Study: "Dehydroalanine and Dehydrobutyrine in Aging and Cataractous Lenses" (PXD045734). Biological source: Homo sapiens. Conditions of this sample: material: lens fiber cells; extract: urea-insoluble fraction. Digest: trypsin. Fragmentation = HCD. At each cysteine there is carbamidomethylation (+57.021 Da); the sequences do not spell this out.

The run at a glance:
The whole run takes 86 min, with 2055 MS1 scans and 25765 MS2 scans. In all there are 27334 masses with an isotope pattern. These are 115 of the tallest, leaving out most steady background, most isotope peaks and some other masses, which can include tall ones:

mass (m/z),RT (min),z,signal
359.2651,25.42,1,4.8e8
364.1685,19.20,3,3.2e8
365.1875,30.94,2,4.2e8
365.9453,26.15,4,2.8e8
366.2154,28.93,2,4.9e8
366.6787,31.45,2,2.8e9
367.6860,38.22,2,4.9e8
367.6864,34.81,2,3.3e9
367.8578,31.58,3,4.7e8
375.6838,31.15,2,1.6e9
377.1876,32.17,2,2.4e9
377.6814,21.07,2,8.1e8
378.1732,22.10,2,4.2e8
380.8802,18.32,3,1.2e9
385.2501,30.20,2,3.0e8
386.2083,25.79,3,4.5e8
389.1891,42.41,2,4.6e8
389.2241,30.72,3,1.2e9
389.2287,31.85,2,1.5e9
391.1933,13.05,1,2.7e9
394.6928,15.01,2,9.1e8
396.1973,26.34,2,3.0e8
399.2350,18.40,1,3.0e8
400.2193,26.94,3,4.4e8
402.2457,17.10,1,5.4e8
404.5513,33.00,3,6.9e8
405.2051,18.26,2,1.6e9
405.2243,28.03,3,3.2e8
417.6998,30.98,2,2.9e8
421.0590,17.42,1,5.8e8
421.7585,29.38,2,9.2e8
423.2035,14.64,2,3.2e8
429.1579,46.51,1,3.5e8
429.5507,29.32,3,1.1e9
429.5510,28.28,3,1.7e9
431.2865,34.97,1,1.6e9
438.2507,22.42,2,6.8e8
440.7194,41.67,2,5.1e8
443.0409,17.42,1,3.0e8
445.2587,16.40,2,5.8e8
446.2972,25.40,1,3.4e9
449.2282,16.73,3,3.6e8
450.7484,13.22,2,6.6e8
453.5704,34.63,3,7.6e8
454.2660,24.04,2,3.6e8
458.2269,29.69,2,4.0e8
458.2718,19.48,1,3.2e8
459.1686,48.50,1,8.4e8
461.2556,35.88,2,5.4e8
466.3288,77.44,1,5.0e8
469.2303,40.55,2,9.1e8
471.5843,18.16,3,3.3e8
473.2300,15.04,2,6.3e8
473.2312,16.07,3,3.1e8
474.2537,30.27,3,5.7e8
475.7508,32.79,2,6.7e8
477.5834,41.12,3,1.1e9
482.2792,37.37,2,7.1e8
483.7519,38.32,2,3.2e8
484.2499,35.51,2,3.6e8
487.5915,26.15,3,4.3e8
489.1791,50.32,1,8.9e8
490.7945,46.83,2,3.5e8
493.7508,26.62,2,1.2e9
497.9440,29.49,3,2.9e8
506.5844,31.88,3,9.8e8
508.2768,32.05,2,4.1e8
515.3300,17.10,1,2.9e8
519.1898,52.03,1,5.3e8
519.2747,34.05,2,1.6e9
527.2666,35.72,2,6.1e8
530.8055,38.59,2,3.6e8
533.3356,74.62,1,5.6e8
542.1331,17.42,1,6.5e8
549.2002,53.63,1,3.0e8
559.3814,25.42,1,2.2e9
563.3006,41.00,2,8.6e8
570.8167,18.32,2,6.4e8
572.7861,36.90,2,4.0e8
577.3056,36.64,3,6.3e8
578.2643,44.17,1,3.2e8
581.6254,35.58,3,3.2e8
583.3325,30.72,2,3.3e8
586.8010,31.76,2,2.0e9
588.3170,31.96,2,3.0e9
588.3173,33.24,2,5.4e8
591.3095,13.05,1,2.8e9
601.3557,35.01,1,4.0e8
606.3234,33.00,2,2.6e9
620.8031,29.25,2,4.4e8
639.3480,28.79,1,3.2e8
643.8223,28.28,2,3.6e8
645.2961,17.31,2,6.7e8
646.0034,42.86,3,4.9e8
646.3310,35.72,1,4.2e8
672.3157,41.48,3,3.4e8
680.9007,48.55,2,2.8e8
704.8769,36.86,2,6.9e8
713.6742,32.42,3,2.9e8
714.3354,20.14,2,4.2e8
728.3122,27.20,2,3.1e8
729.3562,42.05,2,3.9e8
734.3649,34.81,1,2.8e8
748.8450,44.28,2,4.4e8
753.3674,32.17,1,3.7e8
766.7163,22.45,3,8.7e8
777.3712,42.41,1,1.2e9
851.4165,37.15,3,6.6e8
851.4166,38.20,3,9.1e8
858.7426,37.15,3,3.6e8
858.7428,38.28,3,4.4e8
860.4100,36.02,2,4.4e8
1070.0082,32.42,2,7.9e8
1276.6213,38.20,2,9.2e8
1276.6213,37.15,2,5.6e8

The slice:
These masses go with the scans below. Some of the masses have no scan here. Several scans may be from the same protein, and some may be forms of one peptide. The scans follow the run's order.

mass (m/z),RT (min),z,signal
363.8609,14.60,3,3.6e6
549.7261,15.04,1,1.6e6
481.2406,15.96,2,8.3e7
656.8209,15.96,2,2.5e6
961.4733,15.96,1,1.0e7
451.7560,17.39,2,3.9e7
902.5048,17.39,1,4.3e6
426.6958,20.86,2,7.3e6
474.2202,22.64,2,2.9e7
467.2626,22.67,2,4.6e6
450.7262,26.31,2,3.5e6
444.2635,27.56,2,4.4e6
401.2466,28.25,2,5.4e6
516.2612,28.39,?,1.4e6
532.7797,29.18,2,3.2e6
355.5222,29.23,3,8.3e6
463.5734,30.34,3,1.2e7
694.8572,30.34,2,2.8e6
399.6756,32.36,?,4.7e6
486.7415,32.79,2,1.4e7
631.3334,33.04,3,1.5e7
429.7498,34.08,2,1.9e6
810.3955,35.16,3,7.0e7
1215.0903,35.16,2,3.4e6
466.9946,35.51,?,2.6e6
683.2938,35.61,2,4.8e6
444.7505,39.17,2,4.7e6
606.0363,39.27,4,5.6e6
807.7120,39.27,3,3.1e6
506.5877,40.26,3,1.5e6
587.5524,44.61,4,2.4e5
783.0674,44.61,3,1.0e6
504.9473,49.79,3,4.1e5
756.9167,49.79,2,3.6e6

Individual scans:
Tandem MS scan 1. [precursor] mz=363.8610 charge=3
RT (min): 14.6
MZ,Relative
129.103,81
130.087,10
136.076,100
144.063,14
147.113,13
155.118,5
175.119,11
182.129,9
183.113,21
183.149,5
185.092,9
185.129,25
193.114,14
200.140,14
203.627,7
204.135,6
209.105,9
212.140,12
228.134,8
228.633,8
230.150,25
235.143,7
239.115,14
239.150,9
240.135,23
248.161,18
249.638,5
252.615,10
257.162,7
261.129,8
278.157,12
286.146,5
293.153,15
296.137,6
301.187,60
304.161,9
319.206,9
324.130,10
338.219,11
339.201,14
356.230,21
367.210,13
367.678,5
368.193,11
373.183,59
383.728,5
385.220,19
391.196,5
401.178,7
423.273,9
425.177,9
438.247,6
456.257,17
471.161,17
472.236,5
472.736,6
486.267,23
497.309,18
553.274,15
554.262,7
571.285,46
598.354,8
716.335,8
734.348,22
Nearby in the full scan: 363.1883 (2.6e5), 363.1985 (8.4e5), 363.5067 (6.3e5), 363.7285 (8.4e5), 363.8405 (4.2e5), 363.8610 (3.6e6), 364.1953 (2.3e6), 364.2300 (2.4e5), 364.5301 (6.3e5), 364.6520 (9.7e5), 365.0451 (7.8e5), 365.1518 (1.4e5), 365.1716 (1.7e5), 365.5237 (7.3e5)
Best hit: KQVYDAHTK
How sure: near certain
From: Caveolin-1 (CAV1, Q03135)
Peaks accounted for:
129.103,y1-H2O
130.087,y1-NH3
136.076,immonium Y
147.113,y1
193.114,y3++
200.140,int(QV-CO)
209.105,int(AH)
228.134,int(QV)
228.633,y4++
230.150,y2-H2O
239.115,int(HT)
239.150,b2-H2O
240.135,b2-NH3
248.161,y2
257.162,b2
286.146,y5++
324.130,int(DAH)
338.219,b3-H2O
339.201,b3-NH3
356.230,b3
367.210,y3-H2O
367.678,y6++
368.193,y3-NH3
385.220,y3
391.196,int(QVY)
425.177,int(DAHT)
438.247,y4-H2O
456.257,y4
472.236,b8++
553.274,y5-H2O
554.262,y5-NH3
571.285,y5
716.335,y6-H2O
734.348,y6

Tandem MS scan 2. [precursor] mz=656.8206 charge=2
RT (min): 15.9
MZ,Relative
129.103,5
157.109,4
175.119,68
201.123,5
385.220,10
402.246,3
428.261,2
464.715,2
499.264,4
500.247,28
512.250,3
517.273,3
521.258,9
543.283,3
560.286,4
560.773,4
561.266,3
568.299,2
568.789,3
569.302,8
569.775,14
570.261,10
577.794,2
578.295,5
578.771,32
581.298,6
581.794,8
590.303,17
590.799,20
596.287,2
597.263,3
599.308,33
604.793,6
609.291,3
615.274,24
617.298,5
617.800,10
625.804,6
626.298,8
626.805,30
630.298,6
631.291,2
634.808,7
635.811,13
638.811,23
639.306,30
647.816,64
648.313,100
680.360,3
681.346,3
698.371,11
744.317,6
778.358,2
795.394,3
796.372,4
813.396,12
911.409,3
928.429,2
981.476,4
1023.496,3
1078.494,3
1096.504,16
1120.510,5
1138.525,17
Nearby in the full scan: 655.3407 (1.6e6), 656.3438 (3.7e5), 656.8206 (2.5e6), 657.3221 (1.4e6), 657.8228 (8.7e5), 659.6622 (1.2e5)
Best hit: DLRN[Deamidated]DEHTRR
How sure: near certain
From: Transforming protein RhoA (RHOA, P61586)
Peaks accounted for:
157.109,y1-H2O
175.119,y1
201.123,a2
385.220,b3
464.715,y7++
500.247,b4
590.303,y9-H2O++
590.799,y9-NH3++
597.263,b5-H2O
599.308,y9++
615.274,b5
647.816,p-H2O++
648.313,p-NH3++
680.360,y5-H2O
681.346,y5-NH3
698.371,y5
744.317,b6
795.394,y6-H2O
796.372,y6-NH3
813.396,y6
928.429,y7
1120.510,b9-H2O
1138.525,b9

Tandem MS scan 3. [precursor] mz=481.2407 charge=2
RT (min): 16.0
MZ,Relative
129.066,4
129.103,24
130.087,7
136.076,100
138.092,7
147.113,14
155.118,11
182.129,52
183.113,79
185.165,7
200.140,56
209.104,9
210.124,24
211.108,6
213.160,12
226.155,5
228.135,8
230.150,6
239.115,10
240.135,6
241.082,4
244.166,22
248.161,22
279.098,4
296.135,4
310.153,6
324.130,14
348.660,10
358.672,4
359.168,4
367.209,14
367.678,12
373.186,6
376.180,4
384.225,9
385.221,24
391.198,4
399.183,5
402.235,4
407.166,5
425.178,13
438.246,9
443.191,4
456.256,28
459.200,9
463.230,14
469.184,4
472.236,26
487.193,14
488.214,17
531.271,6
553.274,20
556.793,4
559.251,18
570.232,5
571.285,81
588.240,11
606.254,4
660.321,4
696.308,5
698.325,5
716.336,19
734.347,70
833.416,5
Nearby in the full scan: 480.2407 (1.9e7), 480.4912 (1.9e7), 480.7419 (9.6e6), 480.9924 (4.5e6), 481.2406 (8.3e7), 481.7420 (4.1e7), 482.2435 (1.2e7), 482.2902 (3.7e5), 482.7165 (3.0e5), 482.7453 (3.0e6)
Relative to scan 1, the neutral mass is about 128.09 Da lighter. Recurring here: that scan's y1, y2, y3, y4, y5, y6 and y6++. Shifted by that mass: scan 1's b3 to 228.135 (b2 here).
Best hit: QVYDAHTK
How sure: near certain
From: Caveolin-1 (CAV1, Q03135)
Peaks accounted for:
129.103,y1-H2O
130.087,y1-NH3
136.076,immonium Y
147.113,y1
200.140,a2
209.104,int(AH)
210.124,b2-H2O
211.108,b2-NH3
228.135,b2
230.150,y2-H2O
239.115,int(HT)
248.161,y2
279.098,int(YD)
310.153,int(AHT)
324.130,int(DAH)
348.660,b6-H2O++
358.672,y6-H2O++
359.168,y6-NH3++
367.209,y3-H2O
367.678,y6++
373.186,b3-H2O
385.221,y3
391.198,b3
399.183,b7-H2O++
425.178,int(DAHT)
438.246,y4-H2O
456.256,y4
472.236,p-H2O++
487.193,int(YDAH)
488.214,b4-H2O
553.274,y5-H2O
559.251,b5-H2O
571.285,y5
696.308,b6-H2O
716.336,y6-H2O
734.347,y6
833.416,y7

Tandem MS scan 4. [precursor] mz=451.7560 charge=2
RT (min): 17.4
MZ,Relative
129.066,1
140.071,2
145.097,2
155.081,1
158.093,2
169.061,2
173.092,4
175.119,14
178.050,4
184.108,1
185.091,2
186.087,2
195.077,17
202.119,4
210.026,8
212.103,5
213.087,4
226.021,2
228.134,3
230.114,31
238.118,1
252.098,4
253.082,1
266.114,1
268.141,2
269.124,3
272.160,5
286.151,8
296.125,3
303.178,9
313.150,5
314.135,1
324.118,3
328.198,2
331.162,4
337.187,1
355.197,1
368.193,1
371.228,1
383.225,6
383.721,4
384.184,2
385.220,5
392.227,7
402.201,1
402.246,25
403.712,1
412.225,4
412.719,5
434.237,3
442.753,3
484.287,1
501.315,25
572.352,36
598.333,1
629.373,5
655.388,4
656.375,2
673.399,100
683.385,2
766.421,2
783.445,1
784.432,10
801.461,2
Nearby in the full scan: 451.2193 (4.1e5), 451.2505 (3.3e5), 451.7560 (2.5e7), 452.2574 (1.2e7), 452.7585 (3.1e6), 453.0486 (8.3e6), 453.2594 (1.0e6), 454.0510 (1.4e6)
Best hit: TQTAVVQR
How sure: near certain
From: Flotillin-2 (FLOT2, Q14254)
Peaks accounted for:
145.097,int(TA-CO)
155.081,int(TA-H2O)
158.093,y1-NH3
173.092,int(TA)
175.119,y1
202.119,a2
212.103,b2-H2O
213.087,b2-NH3
228.134,int(VQ)
230.114,b2
272.160,int(TAV)
286.151,y2-NH3
303.178,y2
313.150,b3-H2O
314.135,b3-NH3
328.198,y6-H2O++
331.162,b3
371.228,int(TAVV)
384.184,b4-H2O
385.220,y3-NH3
392.227,y7-H2O++
402.201,b4
402.246,y3
442.753,p-H2O++
484.287,y4-NH3
501.315,y4
572.352,y5
655.388,y6-H2O
656.375,y6-NH3
673.399,y6
783.445,y7-H2O
784.432,y7-NH3
801.461,y7

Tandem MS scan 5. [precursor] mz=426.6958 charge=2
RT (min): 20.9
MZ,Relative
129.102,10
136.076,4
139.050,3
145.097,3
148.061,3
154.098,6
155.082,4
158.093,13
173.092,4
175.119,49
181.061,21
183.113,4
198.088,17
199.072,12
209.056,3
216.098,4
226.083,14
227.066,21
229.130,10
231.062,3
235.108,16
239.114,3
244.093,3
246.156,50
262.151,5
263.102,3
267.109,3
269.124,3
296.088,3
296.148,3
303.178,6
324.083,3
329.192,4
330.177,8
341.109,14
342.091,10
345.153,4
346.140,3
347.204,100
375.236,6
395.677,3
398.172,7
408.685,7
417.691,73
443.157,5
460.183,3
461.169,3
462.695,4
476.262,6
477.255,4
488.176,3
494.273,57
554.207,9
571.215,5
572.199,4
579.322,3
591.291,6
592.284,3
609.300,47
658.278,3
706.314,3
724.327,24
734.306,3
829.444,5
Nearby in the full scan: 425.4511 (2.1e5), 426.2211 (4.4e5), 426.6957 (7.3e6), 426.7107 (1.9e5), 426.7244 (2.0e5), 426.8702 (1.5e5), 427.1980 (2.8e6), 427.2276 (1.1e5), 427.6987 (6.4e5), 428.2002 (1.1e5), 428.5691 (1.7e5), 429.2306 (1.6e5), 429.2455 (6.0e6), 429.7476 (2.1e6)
Best hit: QDDFTAR
How sure: near certain
From: Glutathione synthetase (GSS, P48637)
Peaks accounted for:
145.097,int(TA-CO)
155.082,int(TA-H2O)
158.093,y1-NH3
173.092,int(TA)
175.119,y1
216.098,a2
226.083,b2-H2O
227.066,b2-NH3
229.130,y2-NH3
231.062,int(DD)
235.108,int(DF-CO)
244.093,b2
246.156,y2
263.102,int(DF)
296.148,y5-H2O++
329.192,y3-H2O
330.177,y3-NH3
341.109,b3-H2O
342.091,b3-NH3
347.204,y3
417.691,p-H2O++
476.262,y4-H2O
488.176,b4-H2O
494.273,y4
591.291,y5-H2O
609.300,y5
706.314,y6-H2O
724.327,y6

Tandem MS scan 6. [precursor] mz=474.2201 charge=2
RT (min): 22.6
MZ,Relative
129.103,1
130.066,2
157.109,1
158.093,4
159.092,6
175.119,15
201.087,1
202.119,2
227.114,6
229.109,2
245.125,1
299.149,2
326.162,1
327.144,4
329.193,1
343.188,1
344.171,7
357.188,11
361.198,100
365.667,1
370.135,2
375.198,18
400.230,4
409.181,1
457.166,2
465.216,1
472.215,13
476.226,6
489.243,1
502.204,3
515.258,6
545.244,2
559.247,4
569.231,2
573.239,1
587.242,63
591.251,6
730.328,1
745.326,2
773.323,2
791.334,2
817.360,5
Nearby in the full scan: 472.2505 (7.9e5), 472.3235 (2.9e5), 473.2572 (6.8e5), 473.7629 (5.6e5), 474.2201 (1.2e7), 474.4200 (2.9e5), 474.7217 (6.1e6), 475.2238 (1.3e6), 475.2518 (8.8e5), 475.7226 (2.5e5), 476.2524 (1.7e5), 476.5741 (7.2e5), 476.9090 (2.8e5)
Best hit: FLNNFDR and a sodium ion in place of a proton (+21.982 Da), position not fixed by the fragments
How sure: toss-up
From: 1,4-alpha-glucan-branching enzyme (GBE1, Q04446), if the peptide is right
Peaks accounted for:
157.109,y1-H2O
158.093,y1-NH3
175.119,y1
357.188,b3-H2O
375.198,b3
465.216,p-H2O++
472.215,b4-NH3
489.243,b4
573.239,y4
745.326,a6
773.323,b6

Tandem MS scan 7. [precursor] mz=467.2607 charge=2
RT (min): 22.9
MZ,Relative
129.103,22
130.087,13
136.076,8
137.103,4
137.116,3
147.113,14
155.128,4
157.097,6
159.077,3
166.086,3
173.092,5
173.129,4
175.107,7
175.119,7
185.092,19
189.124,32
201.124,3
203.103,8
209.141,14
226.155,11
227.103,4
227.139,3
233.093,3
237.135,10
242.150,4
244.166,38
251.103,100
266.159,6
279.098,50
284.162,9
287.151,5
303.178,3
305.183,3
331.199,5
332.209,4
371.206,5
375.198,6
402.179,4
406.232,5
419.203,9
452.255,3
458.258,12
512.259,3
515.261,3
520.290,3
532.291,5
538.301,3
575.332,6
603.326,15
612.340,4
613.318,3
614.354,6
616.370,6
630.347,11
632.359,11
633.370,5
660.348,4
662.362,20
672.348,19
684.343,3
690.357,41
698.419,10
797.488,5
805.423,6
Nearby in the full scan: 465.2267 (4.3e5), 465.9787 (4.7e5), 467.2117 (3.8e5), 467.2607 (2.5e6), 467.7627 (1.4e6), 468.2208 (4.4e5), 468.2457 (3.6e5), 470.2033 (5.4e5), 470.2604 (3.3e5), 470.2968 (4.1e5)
Best hit: FRDIASPK
How sure: near certain
From: Cartilage acidic protein 1 (CRTAC1, Q9NQ79)
Peaks accounted for:
129.103,y1-H2O
130.087,y1-NH3
147.113,y1
226.155,y2-H2O
227.139,y2-NH3
244.166,y2
287.151,b2-NH3
331.199,y3
402.179,b3-NH3
419.203,b3
458.258,p-H2O++
515.261,b4-NH3
532.291,b4
575.332,a5
603.326,b5
612.340,y6-H2O
613.318,y6-NH3
630.347,y6
662.362,a6
672.348,b6-H2O
690.357,b6

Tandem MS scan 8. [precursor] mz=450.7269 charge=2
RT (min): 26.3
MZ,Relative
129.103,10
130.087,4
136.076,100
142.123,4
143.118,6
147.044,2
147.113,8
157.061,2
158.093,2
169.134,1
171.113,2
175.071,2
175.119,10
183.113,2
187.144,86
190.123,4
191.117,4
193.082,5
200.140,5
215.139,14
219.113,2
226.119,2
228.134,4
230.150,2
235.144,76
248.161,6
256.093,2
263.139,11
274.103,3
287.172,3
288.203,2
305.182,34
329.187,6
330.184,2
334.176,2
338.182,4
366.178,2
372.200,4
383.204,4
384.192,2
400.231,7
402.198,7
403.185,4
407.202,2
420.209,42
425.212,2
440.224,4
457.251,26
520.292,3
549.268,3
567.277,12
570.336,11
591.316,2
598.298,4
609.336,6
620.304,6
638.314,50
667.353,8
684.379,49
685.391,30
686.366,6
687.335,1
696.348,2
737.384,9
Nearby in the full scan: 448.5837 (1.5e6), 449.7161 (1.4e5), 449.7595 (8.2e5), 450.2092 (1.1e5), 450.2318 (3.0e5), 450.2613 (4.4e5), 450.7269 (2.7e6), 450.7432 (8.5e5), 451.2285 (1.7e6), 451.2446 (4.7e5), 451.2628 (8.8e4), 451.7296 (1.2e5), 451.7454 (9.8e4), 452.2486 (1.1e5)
Best hit: YVAFN[Deamidated]GTK
How sure: near certain
From: Neurofascin (NFASC, O94856)
Peaks accounted for:
129.103,y1-H2O
130.087,y1-NH3
136.076,immonium Y
143.118,int(VA-CO)
147.113,y1
171.113,int(VA)
191.117,int(AF-CO)
219.113,int(AF)
230.150,y2-H2O
235.144,a2
248.161,y2
256.093,int(N[Deamidated]GT-H2O)
263.139,b2
274.103,int(N[Deamidated]GT)
287.172,y3-H2O
305.182,y3
334.176,b3
402.198,y4-H2O
403.185,y4-NH3
420.209,y4
549.268,y5-H2O
567.277,y5
620.304,y6-H2O
638.314,y6
737.384,y7

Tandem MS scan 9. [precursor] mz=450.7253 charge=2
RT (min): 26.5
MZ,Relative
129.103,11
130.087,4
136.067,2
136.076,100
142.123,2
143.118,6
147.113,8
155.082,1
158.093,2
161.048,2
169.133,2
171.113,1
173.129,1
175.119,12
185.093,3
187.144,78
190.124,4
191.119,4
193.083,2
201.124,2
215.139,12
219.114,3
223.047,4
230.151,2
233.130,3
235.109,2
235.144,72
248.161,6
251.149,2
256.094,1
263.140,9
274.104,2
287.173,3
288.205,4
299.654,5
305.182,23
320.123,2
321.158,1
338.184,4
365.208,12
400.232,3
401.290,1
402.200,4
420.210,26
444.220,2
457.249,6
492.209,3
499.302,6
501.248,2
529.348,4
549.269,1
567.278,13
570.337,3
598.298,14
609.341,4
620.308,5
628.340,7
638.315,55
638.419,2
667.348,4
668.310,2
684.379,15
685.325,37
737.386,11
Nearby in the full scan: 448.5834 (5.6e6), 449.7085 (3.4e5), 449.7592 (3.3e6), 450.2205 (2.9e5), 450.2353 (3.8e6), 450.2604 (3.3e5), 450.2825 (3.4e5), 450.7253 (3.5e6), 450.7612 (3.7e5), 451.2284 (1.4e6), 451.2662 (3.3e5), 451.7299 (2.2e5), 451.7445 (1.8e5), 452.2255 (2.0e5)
Same precursor as scan 8 and at about the same time. The peaks in common include scan 8's b2, y1, y2, y3, y4, y5, y6 and y7.
Best hit: YVAFN[Deamidated]GTK
How sure: near certain
From: Neurofascin (NFASC, O94856)
Peaks accounted for:
129.103,y1-H2O
130.087,y1-NH3
136.076,immonium Y
143.118,int(VA-CO)
147.113,y1
171.113,int(VA)
191.119,int(AF-CO)
219.114,int(AF)
230.151,y2-H2O
235.144,a2
248.161,y2
256.094,int(N[Deamidated]GT-H2O)
263.140,b2
274.104,int(N[Deamidated]GT)
287.173,y3-H2O
305.182,y3
320.123,int(FN[Deamidated]G)
402.200,y4-H2O
420.210,y4
549.269,y5-H2O
567.278,y5
620.308,y6-H2O
638.315,y6
737.386,y7

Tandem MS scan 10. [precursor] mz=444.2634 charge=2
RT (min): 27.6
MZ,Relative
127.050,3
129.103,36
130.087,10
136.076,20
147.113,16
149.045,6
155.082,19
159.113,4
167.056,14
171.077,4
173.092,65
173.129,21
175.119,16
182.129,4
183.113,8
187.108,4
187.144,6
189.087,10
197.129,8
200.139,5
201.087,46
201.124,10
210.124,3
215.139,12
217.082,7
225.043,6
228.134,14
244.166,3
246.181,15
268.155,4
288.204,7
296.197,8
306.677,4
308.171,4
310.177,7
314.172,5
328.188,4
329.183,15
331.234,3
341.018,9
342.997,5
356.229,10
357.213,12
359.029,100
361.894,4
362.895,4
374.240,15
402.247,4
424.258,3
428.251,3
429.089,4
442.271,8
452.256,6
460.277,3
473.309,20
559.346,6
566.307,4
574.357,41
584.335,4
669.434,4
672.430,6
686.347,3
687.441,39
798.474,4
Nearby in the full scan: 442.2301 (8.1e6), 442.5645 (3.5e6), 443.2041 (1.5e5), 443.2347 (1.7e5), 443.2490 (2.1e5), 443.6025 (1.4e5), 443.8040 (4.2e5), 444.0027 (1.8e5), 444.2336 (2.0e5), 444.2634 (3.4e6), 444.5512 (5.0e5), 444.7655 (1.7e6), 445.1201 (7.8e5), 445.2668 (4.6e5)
Best hit: AELTVQVK
How sure: near certain
From: Poliovirus receptor (PVR, P15151)
Peaks accounted for:
129.103,y1-H2O
130.087,y1-NH3
147.113,y1
173.092,a2
201.087,b2
246.181,y2
314.172,b3
329.183,int(TVQ)
356.229,y3-H2O
357.213,y3-NH3
374.240,y3
428.251,int(TVQV)
473.309,y4
574.357,y5
669.434,y6-H2O
687.441,y6
798.474,y7-H2O

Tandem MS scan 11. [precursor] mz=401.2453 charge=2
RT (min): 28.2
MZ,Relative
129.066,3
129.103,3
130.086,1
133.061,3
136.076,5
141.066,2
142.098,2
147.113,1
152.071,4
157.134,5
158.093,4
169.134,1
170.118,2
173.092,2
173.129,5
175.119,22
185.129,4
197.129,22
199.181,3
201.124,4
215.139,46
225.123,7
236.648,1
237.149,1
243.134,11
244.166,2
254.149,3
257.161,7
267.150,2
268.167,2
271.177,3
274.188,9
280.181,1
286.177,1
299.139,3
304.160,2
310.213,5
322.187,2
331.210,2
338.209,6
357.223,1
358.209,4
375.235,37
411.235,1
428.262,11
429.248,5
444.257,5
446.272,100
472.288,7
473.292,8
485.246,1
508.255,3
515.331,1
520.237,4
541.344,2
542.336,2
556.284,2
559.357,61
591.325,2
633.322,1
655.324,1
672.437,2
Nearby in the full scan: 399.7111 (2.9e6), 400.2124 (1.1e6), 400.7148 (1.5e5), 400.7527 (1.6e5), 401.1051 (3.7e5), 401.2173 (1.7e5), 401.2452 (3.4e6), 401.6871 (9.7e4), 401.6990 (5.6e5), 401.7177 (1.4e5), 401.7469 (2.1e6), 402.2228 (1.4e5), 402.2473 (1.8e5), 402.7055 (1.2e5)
Best hit: ELIATVR
How sure: near certain
From: Flotillin-2 (FLOT2, Q14254)
Peaks accounted for:
157.134,int(IA-CO)
158.093,y1-NH3
173.092,int(AT)
173.129,int(TV-CO)
175.119,y1
185.129,int(IA)
201.124,int(TV)
215.139,a2
225.123,b2-H2O
243.134,b2
257.161,y2-NH3
268.167,int(IAT-H2O)
271.177,y5-H2O++
274.188,y2
280.181,y5++
286.177,int(IAT)
338.209,b3-H2O
357.223,y3-H2O
358.209,y3-NH3
375.235,y3
428.262,y4-H2O
429.248,y4-NH3
446.272,y4
541.344,y5-H2O
542.336,y5-NH3
559.357,y5
672.437,y6

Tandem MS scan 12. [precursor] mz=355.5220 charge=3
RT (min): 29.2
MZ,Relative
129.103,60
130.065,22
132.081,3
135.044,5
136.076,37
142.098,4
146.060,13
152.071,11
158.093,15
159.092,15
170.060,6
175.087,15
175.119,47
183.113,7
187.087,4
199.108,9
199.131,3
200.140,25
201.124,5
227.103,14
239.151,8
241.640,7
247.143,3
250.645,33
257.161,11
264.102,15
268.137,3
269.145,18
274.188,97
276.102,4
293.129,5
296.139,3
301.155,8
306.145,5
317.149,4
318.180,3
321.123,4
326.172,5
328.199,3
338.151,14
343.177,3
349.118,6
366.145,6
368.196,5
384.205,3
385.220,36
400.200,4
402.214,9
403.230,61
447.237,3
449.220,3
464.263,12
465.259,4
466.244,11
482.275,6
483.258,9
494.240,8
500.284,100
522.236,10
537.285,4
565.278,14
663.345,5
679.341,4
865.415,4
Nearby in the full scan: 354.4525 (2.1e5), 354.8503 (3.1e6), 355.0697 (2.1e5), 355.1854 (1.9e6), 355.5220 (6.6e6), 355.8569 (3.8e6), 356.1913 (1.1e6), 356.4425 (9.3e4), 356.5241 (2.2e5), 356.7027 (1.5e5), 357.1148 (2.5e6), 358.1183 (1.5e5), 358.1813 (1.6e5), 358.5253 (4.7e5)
Best hit: AKW[Oxidation]YPEVR
How sure: very likely
From: Ras-related C3 botulinum toxin substrate 1 (RAC1, P63000) (or a close relative)
Peaks accounted for:
136.076,immonium Y
158.093,y1-NH3
159.092,immonium W
175.119,y1
183.113,b2-NH3
199.108,int(PE-CO)
200.140,b2
227.103,int(PE)
241.640,y4-H2O++
250.645,y4++
257.161,y2-NH3
274.188,y2
326.172,int(PEV)
338.151,int(W[Oxidation]Y-CO)
366.145,int(W[Oxidation]Y)
384.205,b3-H2O
385.220,y3-H2O
402.214,b3
403.230,y3
482.275,y4-H2O
483.258,y4-NH3
494.240,int(KW[Oxidation]Y)
500.284,y4
537.285,a4
565.278,b4
663.345,y5
865.415,y6

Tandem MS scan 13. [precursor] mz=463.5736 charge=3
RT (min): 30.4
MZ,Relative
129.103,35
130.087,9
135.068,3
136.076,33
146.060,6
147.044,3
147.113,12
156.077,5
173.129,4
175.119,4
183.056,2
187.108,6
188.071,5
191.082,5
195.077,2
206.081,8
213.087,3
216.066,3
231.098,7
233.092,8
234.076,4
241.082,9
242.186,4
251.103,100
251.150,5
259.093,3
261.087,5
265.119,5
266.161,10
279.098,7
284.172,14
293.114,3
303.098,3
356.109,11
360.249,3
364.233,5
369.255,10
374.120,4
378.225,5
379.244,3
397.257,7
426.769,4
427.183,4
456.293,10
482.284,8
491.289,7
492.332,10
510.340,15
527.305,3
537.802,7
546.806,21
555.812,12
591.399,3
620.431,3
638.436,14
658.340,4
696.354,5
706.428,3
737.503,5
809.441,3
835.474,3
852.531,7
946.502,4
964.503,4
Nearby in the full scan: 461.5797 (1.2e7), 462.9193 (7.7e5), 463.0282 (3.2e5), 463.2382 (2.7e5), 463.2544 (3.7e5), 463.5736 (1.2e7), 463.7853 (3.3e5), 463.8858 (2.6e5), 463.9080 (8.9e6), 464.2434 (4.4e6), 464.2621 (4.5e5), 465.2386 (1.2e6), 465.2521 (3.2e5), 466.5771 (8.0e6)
Best hit: N[Deamidated]YEEDVKLLHK
How sure: near certain
From: Phakinin (BFSP2, Q13515)
Peaks accounted for:
129.103,y1-H2O
130.087,y1-NH3
136.076,immonium Y
147.113,y1
231.098,int(EE-CO)
241.082,int(EE-H2O)
242.186,int(KL)
251.103,a2
251.150,int(LH)
259.093,int(EE)
261.087,b2-H2O
265.119,int(YE-CO)
266.161,y2-H2O
279.098,b2
284.172,y2
293.114,int(YE)
356.109,int(EED-H2O)
364.233,int(LLH)
369.255,y6++
374.120,int(EED)
379.244,y3-H2O
397.257,y3
426.769,y7++
482.284,y8-H2O++
491.289,y8++
492.332,y4-H2O
510.340,y4
546.806,y9-H2O++
555.812,y9++
638.436,y5
737.503,y6
852.531,y7

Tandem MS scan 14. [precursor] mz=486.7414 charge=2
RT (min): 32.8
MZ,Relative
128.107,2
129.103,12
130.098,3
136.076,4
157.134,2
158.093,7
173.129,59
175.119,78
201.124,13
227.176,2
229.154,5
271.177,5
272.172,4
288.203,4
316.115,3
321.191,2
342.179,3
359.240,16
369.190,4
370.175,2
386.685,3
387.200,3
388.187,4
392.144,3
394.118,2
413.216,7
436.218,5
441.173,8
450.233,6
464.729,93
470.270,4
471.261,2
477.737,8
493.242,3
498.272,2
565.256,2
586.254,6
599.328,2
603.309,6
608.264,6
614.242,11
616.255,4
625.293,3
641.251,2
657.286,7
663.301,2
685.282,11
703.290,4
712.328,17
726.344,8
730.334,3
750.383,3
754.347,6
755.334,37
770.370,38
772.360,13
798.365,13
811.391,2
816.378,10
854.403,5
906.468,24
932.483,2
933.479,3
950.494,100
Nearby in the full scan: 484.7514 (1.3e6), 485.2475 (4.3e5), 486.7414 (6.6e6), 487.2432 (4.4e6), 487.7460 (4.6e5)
Best hit: TVFDEAIR plus a sodium ion in place of a proton (+21.982 Da), site not determined
How sure: very likely
From: Ras-related C3 botulinum toxin substrate 1 (RAC1, P63000) (or a close relative)
Peaks accounted for:
158.093,y1-NH3
173.129,a2
175.119,y1
201.124,b2
271.177,y2-NH3
288.203,y2
359.240,y3
386.685,y6++
436.218,y7++
477.737,p-H2O++
493.242,y4-NH3
608.264,y5-NH3
614.242,b5
625.293,y5
657.286,a6
685.282,b6
754.347,y6-H2O
755.334,y6-NH3
770.370,a7
772.360,y6
798.365,b7
854.403,y7-NH3

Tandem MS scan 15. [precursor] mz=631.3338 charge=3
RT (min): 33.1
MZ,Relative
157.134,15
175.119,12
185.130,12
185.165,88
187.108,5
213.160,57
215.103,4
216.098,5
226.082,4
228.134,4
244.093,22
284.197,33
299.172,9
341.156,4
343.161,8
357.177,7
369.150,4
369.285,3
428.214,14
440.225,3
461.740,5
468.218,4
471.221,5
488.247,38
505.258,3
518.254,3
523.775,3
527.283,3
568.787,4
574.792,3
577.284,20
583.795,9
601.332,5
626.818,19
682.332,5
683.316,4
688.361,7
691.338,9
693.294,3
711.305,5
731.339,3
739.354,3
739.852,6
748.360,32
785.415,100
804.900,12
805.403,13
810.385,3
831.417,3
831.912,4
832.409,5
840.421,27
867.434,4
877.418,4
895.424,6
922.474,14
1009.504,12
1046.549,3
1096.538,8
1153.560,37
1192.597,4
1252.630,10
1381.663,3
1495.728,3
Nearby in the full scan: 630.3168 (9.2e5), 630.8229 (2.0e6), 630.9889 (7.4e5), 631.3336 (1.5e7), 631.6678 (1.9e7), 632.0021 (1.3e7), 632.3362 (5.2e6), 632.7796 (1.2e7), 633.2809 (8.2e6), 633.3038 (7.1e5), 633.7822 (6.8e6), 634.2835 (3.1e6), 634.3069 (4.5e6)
Best hit: VIAINEVGSSHPSLPSER
How sure: near certain
From: Neurofascin (NFASC, O94856)
Peaks accounted for:
157.134,int(IA-CO)
175.119,y1
185.130,int(IA)
185.165,a2
213.160,b2
216.098,int(NE-CO)
226.082,int(NE-H2O)
228.134,int(IN)
244.093,int(NE)
284.197,b3
299.172,int(AIN)
343.161,int(NEV)
357.177,int(INE)
369.150,int(GSSH)
428.214,int(AINE)
461.740,y8++
471.221,y4-NH3
488.247,y4
505.258,y9++
577.284,y11++
601.332,y5
626.818,y12++
682.332,y13-H2O++
688.361,y6
691.338,y13++
739.354,y14-H2O++
739.852,y14-NH3++
748.360,y14++
785.415,y7
804.900,y15++
805.403,y15++ iso1
831.417,y16-H2O++
831.912,y16-NH3++
832.409,y16-NH3++ iso1
840.421,y16++
922.474,y8
1009.504,y9
1096.538,y10
1153.560,y11
1252.630,y12
1381.663,y13
1495.728,y14

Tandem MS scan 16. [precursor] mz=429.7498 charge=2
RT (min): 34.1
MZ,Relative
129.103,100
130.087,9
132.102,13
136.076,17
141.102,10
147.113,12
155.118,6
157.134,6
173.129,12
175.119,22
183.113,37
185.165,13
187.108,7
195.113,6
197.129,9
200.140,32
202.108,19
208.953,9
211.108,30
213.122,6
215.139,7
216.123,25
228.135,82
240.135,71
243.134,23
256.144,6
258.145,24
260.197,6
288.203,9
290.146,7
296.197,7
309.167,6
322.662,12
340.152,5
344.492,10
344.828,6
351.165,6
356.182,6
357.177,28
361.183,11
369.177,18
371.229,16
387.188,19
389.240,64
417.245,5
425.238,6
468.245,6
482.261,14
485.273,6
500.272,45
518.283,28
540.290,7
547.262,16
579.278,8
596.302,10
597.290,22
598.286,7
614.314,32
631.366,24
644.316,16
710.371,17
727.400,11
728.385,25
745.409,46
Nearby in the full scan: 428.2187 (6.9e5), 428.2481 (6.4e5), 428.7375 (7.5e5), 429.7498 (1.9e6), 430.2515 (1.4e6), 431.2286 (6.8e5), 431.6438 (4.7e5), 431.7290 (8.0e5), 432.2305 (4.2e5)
Best hit: INLQ[Deamidated]KEI
How sure: near certain
From: Caveolin-1 (CAV1, Q03135) (or a close relative)
Peaks accounted for:
132.102,y1
200.140,a2
211.108,b2-NH3
228.135,b2
243.134,y2-H2O
357.177,int(NLQ[Deamidated])
369.177,int(Q[Deamidated]KE-H2O)
371.229,y3-H2O
387.188,int(Q[Deamidated]KE)
389.240,y3
485.273,int(NLQ[Deamidated]K)
500.272,y4-H2O
518.283,y4
631.366,y5
710.371,b6-NH3
727.400,b6
728.385,y6-NH3
745.409,y6

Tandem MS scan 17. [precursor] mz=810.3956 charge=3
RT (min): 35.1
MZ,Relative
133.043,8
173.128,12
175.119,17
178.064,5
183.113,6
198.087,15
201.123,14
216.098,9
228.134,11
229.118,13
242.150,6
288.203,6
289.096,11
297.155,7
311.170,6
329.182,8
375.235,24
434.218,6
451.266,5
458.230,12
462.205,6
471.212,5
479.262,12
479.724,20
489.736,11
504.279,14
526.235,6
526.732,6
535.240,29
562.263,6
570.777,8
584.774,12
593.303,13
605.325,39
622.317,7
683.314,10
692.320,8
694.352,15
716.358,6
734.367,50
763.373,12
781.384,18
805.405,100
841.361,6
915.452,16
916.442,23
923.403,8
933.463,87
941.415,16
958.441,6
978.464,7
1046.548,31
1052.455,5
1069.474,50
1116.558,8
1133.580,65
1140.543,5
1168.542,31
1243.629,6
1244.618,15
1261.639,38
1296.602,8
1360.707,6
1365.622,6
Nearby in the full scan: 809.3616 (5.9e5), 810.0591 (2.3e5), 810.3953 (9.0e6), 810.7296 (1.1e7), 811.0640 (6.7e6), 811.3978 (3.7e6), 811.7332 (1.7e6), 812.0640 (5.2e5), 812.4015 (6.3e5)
Best hit: VELHNTSCQVQSLQAETESLR
How sure: near certain
From: Phakinin (BFSP2, Q13515)
Peaks accounted for:
133.043,immonium C(cam)
175.119,y1
198.087,int(NT-H2O)
201.123,a2
216.098,int(NT)
228.134,int(QV)
229.118,b2
242.150,int(LQ)
288.203,y2
289.096,int(CQ)
297.155,b5++
311.170,int(QSL-H2O)
329.182,int(QSL)
375.235,y3
451.266,a4
458.230,y8-H2O++
462.205,b8-H2O++
471.212,b8++
479.262,b4
504.279,y4
526.235,b9-H2O++
526.732,b9-NH3++
535.240,b9++
584.774,b10++
593.303,b5
605.325,y5
622.317,y11-H2O++
683.314,b12-H2O++
692.320,b12++
694.352,b6
716.358,y6-H2O
734.367,y6
763.373,b7-H2O
781.384,b7
805.405,y7
915.452,y8-H2O
916.442,y8-NH3
923.403,b8-H2O
933.463,y8
941.415,b8
1046.548,y9
1052.455,b9-NH3
1069.474,b9
1116.558,y10-NH3
1133.580,y10
1140.543,a10
1168.542,b10
1243.629,y11-H2O
1244.618,y11-NH3
1261.639,y11
1296.602,b11
1360.707,y12
1365.622,b12-H2O

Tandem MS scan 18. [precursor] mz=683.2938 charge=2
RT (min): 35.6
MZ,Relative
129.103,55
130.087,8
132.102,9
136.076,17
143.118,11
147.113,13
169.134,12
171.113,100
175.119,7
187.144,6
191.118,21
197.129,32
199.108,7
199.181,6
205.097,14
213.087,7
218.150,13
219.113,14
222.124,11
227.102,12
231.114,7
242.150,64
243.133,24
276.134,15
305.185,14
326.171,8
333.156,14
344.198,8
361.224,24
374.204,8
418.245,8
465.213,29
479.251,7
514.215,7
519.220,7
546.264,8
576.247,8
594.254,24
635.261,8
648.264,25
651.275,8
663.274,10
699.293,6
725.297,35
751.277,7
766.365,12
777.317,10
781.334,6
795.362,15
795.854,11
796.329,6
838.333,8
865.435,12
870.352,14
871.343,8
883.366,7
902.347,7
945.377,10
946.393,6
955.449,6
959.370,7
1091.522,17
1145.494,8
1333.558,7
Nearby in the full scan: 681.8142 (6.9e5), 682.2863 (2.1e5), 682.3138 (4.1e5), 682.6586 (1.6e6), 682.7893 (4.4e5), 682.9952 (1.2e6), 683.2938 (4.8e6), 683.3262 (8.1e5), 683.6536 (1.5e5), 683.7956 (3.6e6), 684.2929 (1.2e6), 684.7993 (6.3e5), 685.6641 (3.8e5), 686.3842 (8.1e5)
Best hit: none found

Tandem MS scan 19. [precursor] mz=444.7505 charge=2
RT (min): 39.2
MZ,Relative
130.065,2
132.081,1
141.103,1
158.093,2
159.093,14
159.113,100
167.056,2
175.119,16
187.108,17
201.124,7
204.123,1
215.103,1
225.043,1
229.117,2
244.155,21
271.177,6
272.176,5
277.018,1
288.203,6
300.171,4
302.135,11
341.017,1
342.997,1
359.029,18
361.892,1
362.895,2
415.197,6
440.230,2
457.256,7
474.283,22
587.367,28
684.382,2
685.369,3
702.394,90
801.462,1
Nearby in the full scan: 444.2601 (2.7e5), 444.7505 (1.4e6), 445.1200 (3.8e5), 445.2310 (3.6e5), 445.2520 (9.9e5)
Best hit: SVDIWLR
How sure: near certain
From: Poliovirus receptor (PVR, P15151)
Peaks accounted for:
158.093,y1-NH3
159.093,immonium W
159.113,a2
175.119,y1
187.108,b2
201.124,int(DI-CO)
215.103,int(VD)
229.117,int(DI)
271.177,y2-NH3
272.176,int(IW-CO)
288.203,y2
300.171,int(IW)
302.135,b3
415.197,int(DIW)
457.256,y3-NH3
474.283,y3
587.367,y4
684.382,y5-H2O
685.369,y5-NH3
702.394,y5
801.462,y6

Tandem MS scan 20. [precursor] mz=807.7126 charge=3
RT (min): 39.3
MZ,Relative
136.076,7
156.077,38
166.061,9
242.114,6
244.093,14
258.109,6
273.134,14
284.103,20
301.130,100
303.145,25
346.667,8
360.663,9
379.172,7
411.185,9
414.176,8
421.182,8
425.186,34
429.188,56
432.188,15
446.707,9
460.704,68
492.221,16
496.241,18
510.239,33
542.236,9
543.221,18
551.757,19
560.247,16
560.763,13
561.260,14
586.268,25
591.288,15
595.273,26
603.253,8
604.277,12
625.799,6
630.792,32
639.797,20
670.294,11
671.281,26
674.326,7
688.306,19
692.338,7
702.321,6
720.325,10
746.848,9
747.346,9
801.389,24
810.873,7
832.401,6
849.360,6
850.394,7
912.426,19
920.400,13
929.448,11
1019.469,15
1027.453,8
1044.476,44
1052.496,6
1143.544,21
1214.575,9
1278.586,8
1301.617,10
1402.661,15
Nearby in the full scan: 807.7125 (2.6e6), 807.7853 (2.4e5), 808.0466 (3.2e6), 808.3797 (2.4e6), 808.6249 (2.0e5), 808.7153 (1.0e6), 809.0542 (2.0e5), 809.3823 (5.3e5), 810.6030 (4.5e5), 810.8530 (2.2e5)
Best hit: YHQPGHEAVTSAVDQLQQEFH
How sure: near certain
From: CD151 antigen (CD151, P48509)
Peaks accounted for:
136.076,immonium Y
156.077,y1
244.093,int(DQ)
258.109,int(QE)
273.134,a2
301.130,b2
303.145,y2
360.663,b6++
414.176,y3-H2O
421.182,int(PGHE)
425.186,b7++
429.188,b3
432.188,y3
460.704,b8++
492.221,int(PGHEA)
510.239,b9++
542.236,y4-H2O
543.221,y4-NH3
551.757,b10-H2O++
560.247,y4
560.763,b10++
561.260,b10++ iso1
591.288,int(PGHEAV)
595.273,b11-H2O++
604.277,b11++
630.792,b12-H2O++
639.797,b12++
670.294,y5-H2O
671.281,y5-NH3
688.306,y5
720.325,b6
746.848,b14++
747.346,b14++ iso1
801.389,y6
810.873,b15++
849.360,b7
912.426,y7-NH3
920.400,b8
929.448,y7
1019.469,b9
1027.453,y8-NH3
1044.476,y8
1052.496,y19-NH3++
1143.544,y9
1214.575,y10
1278.586,b12
1301.617,y11
1402.661,y12

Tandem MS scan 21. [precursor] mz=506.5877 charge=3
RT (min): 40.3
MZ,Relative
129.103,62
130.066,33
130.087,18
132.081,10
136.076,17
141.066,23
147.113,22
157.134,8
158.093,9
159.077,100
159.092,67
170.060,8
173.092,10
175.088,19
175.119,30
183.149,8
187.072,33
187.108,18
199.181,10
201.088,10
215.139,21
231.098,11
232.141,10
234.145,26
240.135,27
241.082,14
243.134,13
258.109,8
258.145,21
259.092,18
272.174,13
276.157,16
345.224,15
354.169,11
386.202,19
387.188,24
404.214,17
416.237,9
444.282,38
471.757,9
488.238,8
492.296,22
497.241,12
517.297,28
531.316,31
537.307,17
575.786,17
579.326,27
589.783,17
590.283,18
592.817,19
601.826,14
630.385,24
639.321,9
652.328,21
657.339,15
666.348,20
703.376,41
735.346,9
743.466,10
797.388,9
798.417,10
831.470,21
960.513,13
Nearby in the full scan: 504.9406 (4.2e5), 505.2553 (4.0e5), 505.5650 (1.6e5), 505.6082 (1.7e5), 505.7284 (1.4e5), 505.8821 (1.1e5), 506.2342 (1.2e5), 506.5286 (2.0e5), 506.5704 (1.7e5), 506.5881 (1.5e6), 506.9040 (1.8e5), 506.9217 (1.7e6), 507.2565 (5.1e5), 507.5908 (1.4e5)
Best hit: DAEELEKWIQEK
How sure: near certain
From: Spectrin alpha chain, non-erythrocytic 1 (SPTAN1, Q13813)
Peaks accounted for:
129.103,y1-H2O
130.066,y2-NH3++
130.087,y1-NH3
147.113,y1
159.077,a2
159.092,immonium W
173.092,int(AE-CO)
187.072,b2
201.088,int(AE)
215.139,int(EL-CO)
231.098,int(EE-CO)
241.082,int(EE-H2O)
243.134,int(EL)
258.109,int(QE)
258.145,y2-H2O
259.092,int(EE)
276.157,y2
386.202,y3-H2O
387.188,y3-NH3
404.214,y3
416.237,y6++
471.757,y7-H2O++
517.297,y4
537.307,y8++
592.817,y9-H2O++
601.826,y9++
657.339,y10-H2O++
666.348,y10++
703.376,y5
831.470,y6
960.513,y7

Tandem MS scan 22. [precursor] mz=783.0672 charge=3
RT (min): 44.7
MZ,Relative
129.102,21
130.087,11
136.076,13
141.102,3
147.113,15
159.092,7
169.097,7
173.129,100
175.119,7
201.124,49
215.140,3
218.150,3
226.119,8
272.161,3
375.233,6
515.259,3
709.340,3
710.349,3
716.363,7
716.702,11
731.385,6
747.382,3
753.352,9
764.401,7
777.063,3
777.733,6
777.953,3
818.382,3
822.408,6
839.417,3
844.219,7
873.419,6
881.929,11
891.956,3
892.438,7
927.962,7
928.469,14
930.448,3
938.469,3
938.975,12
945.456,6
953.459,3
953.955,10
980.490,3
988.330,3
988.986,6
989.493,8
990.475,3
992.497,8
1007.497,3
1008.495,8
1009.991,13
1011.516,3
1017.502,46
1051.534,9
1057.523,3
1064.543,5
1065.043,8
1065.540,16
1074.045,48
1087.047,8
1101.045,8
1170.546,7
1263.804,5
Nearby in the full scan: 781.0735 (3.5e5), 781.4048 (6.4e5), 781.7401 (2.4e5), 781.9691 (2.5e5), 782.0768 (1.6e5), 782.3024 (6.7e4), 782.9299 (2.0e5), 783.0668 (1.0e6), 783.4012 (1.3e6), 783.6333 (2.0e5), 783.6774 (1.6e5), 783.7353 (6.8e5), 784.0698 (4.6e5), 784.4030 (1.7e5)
Best hit: SILGTLTVEQIYQDRDQFAK plus a sodium ion in place of a proton (+21.982 Da), site not determined
How sure: very likely
From: Flotillin-2 (FLOT2, Q14254)
Peaks accounted for:
129.102,y1-H2O
130.087,y1-NH3
136.076,immonium Y
147.113,y1
173.129,a2
201.124,b2
215.140,int(TL)
218.150,y2
272.161,int(LGT)
716.363,y18+++
716.702,y18+++ iso1
747.382,y6-NH3
764.401,y6
777.063,p-H2O+++
822.408,y13-H2O++
873.419,y14-NH3++
881.929,y14++
927.962,b16++
928.469,b16++ iso1
938.469,y15++
980.490,y16-NH3++
988.986,y16++
989.493,y8-H2O
990.475,y8-NH3
1007.497,y8
1008.495,y17-H2O++
1017.502,y17++
1064.543,b10
1065.043,y18-H2O++
1065.540,b18++
1074.045,y18++
1101.045,b19++
1170.546,y9

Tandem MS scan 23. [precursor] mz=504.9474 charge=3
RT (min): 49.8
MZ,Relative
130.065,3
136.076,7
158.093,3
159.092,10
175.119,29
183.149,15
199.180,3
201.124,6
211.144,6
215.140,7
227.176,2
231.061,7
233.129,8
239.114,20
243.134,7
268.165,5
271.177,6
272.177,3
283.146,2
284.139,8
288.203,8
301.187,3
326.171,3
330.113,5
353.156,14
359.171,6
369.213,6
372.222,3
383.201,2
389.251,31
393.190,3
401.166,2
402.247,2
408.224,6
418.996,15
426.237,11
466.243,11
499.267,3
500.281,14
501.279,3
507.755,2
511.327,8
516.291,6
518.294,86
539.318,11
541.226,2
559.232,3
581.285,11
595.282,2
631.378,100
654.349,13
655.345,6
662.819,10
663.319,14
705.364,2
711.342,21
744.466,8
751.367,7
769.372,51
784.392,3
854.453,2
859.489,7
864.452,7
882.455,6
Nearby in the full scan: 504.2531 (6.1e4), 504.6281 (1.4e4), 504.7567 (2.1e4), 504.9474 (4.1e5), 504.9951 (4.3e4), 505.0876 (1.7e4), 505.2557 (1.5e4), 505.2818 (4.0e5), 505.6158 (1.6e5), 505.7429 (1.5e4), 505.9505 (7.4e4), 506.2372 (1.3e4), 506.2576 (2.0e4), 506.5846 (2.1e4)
Best hit: PIGTGLDDILETIR
How sure: near certain
From: Phakinin (BFSP2, Q13515)
Peaks accounted for:
158.093,y1-NH3
175.119,y1
183.149,a2
199.180,int(IL-CO)
211.144,b2
215.140,int(TI)
227.176,int(IL)
231.061,int(DD)
243.134,int(LE)
268.165,b3
271.177,y2-NH3
288.203,y2
369.213,b4
372.222,y3-NH3
389.251,y3
401.166,int(GLDD)
408.224,b5-H2O
426.237,b5
499.267,p-NH3+++
500.281,y4-H2O
511.327,a6
518.294,y4
539.318,b6
631.378,y5
654.349,b7
744.466,y6
751.367,b8-H2O
769.372,b8
859.489,y7
864.452,b9-H2O
882.455,b9

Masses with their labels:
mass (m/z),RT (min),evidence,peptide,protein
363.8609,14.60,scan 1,KQVYDAHTK,CAV1
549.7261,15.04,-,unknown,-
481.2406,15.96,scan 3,QVYDAHTK,CAV1
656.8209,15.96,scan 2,DLRN[Deamidated]DEHTRR,RHOA
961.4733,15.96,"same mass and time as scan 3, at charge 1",QVYDAHTK,CAV1
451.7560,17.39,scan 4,TQTAVVQR,FLOT2
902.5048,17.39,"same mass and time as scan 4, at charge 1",TQTAVVQR,FLOT2
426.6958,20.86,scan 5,QDDFTAR,GSS
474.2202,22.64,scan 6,FLNNFDR with a sodium ion in place of a proton (+21.982 Da) (unlocalised) (only a guess),"GBE1, if the peptide is right"
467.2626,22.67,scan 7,FRDIASPK,CRTAC1
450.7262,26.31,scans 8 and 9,YVAFN[Deamidated]GTK,NFASC
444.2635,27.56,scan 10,AELTVQVK,PVR
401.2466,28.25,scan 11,ELIATVR,FLOT2
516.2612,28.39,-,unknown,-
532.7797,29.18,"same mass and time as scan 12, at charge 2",AKW[Oxidation]YPEVR,RAC1 (or a close relative)
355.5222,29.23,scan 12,AKW[Oxidation]YPEVR,RAC1 (or a close relative)
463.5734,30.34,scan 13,N[Deamidated]YEEDVKLLHK,BFSP2
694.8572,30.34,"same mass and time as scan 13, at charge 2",N[Deamidated]YEEDVKLLHK,BFSP2
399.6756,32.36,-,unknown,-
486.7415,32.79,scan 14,TVFDEAIR with a sodium ion in place of a proton (+21.982 Da); the site is not settled,RAC1 (or a close relative)
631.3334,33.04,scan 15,VIAINEVGSSHPSLPSER,NFASC
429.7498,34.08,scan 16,INLQ[Deamidated]KEI,CAV1 (or a close relative)
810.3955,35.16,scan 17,VELHNTSCQVQSLQAETESLR,BFSP2
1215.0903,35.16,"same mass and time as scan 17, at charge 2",VELHNTSCQVQSLQAETESLR,BFSP2
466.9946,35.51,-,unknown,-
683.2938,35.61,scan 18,unknown,-
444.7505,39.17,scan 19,SVDIWLR,PVR
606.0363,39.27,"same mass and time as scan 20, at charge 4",YHQPGHEAVTSAVDQLQQEFH,CD151
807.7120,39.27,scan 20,YHQPGHEAVTSAVDQLQQEFH,CD151
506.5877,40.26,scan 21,DAEELEKWIQEK,SPTAN1
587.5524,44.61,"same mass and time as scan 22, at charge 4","SILGTLTVEQIYQDRDQFAK and a sodium ion in place of a proton (+21.982 Da), position not fixed by the fragments",FLOT2
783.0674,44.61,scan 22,SILGTLTVEQIYQDRDQFAK with a sodium ion in place of a proton (+21.982 Da) (unlocalised),FLOT2
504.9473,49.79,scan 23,PIGTGLDDILETIR,BFSP2
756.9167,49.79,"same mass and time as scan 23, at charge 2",PIGTGLDDILETIR,BFSP2

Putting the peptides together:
- Scans 1, 3 and 16: 3 peptides of Caveolin-1 (CAV1, Q03135). These scans cover residues 39-47 and 172-178 of its 178 residues. 1 of the peptides could also come from a close relative.
- Scans 4, 11 and 22: 3 peptides of Flotillin-2 (FLOT2, Q14254). These scans cover residues 113-132, 170-177 and 281-287 of its 428 residues.
- Scans 8, 9 and 15: 2 peptides of Neurofascin (NFASC, O94856). These scans cover residues 702-719 and 969-976 of its 1347 residues.
- Scans 10 and 19: 2 peptides of Poliovirus receptor (PVR, P15151). These scans cover residues 134-140 and 323-330 of its 417 residues.
- Scans 12 and 14: 2 peptides of Ras-related C3 botulinum toxin substrate 1 (RAC1, P63000). These scans cover residues 95-102 and 167-174 of its 192 residues. Each could also come from a close relative.
- Scans 13, 17 and 23: 3 peptides of Phakinin (BFSP2, Q13515). These scans cover residues 240-250, 263-276 and 319-339 of its 415 residues.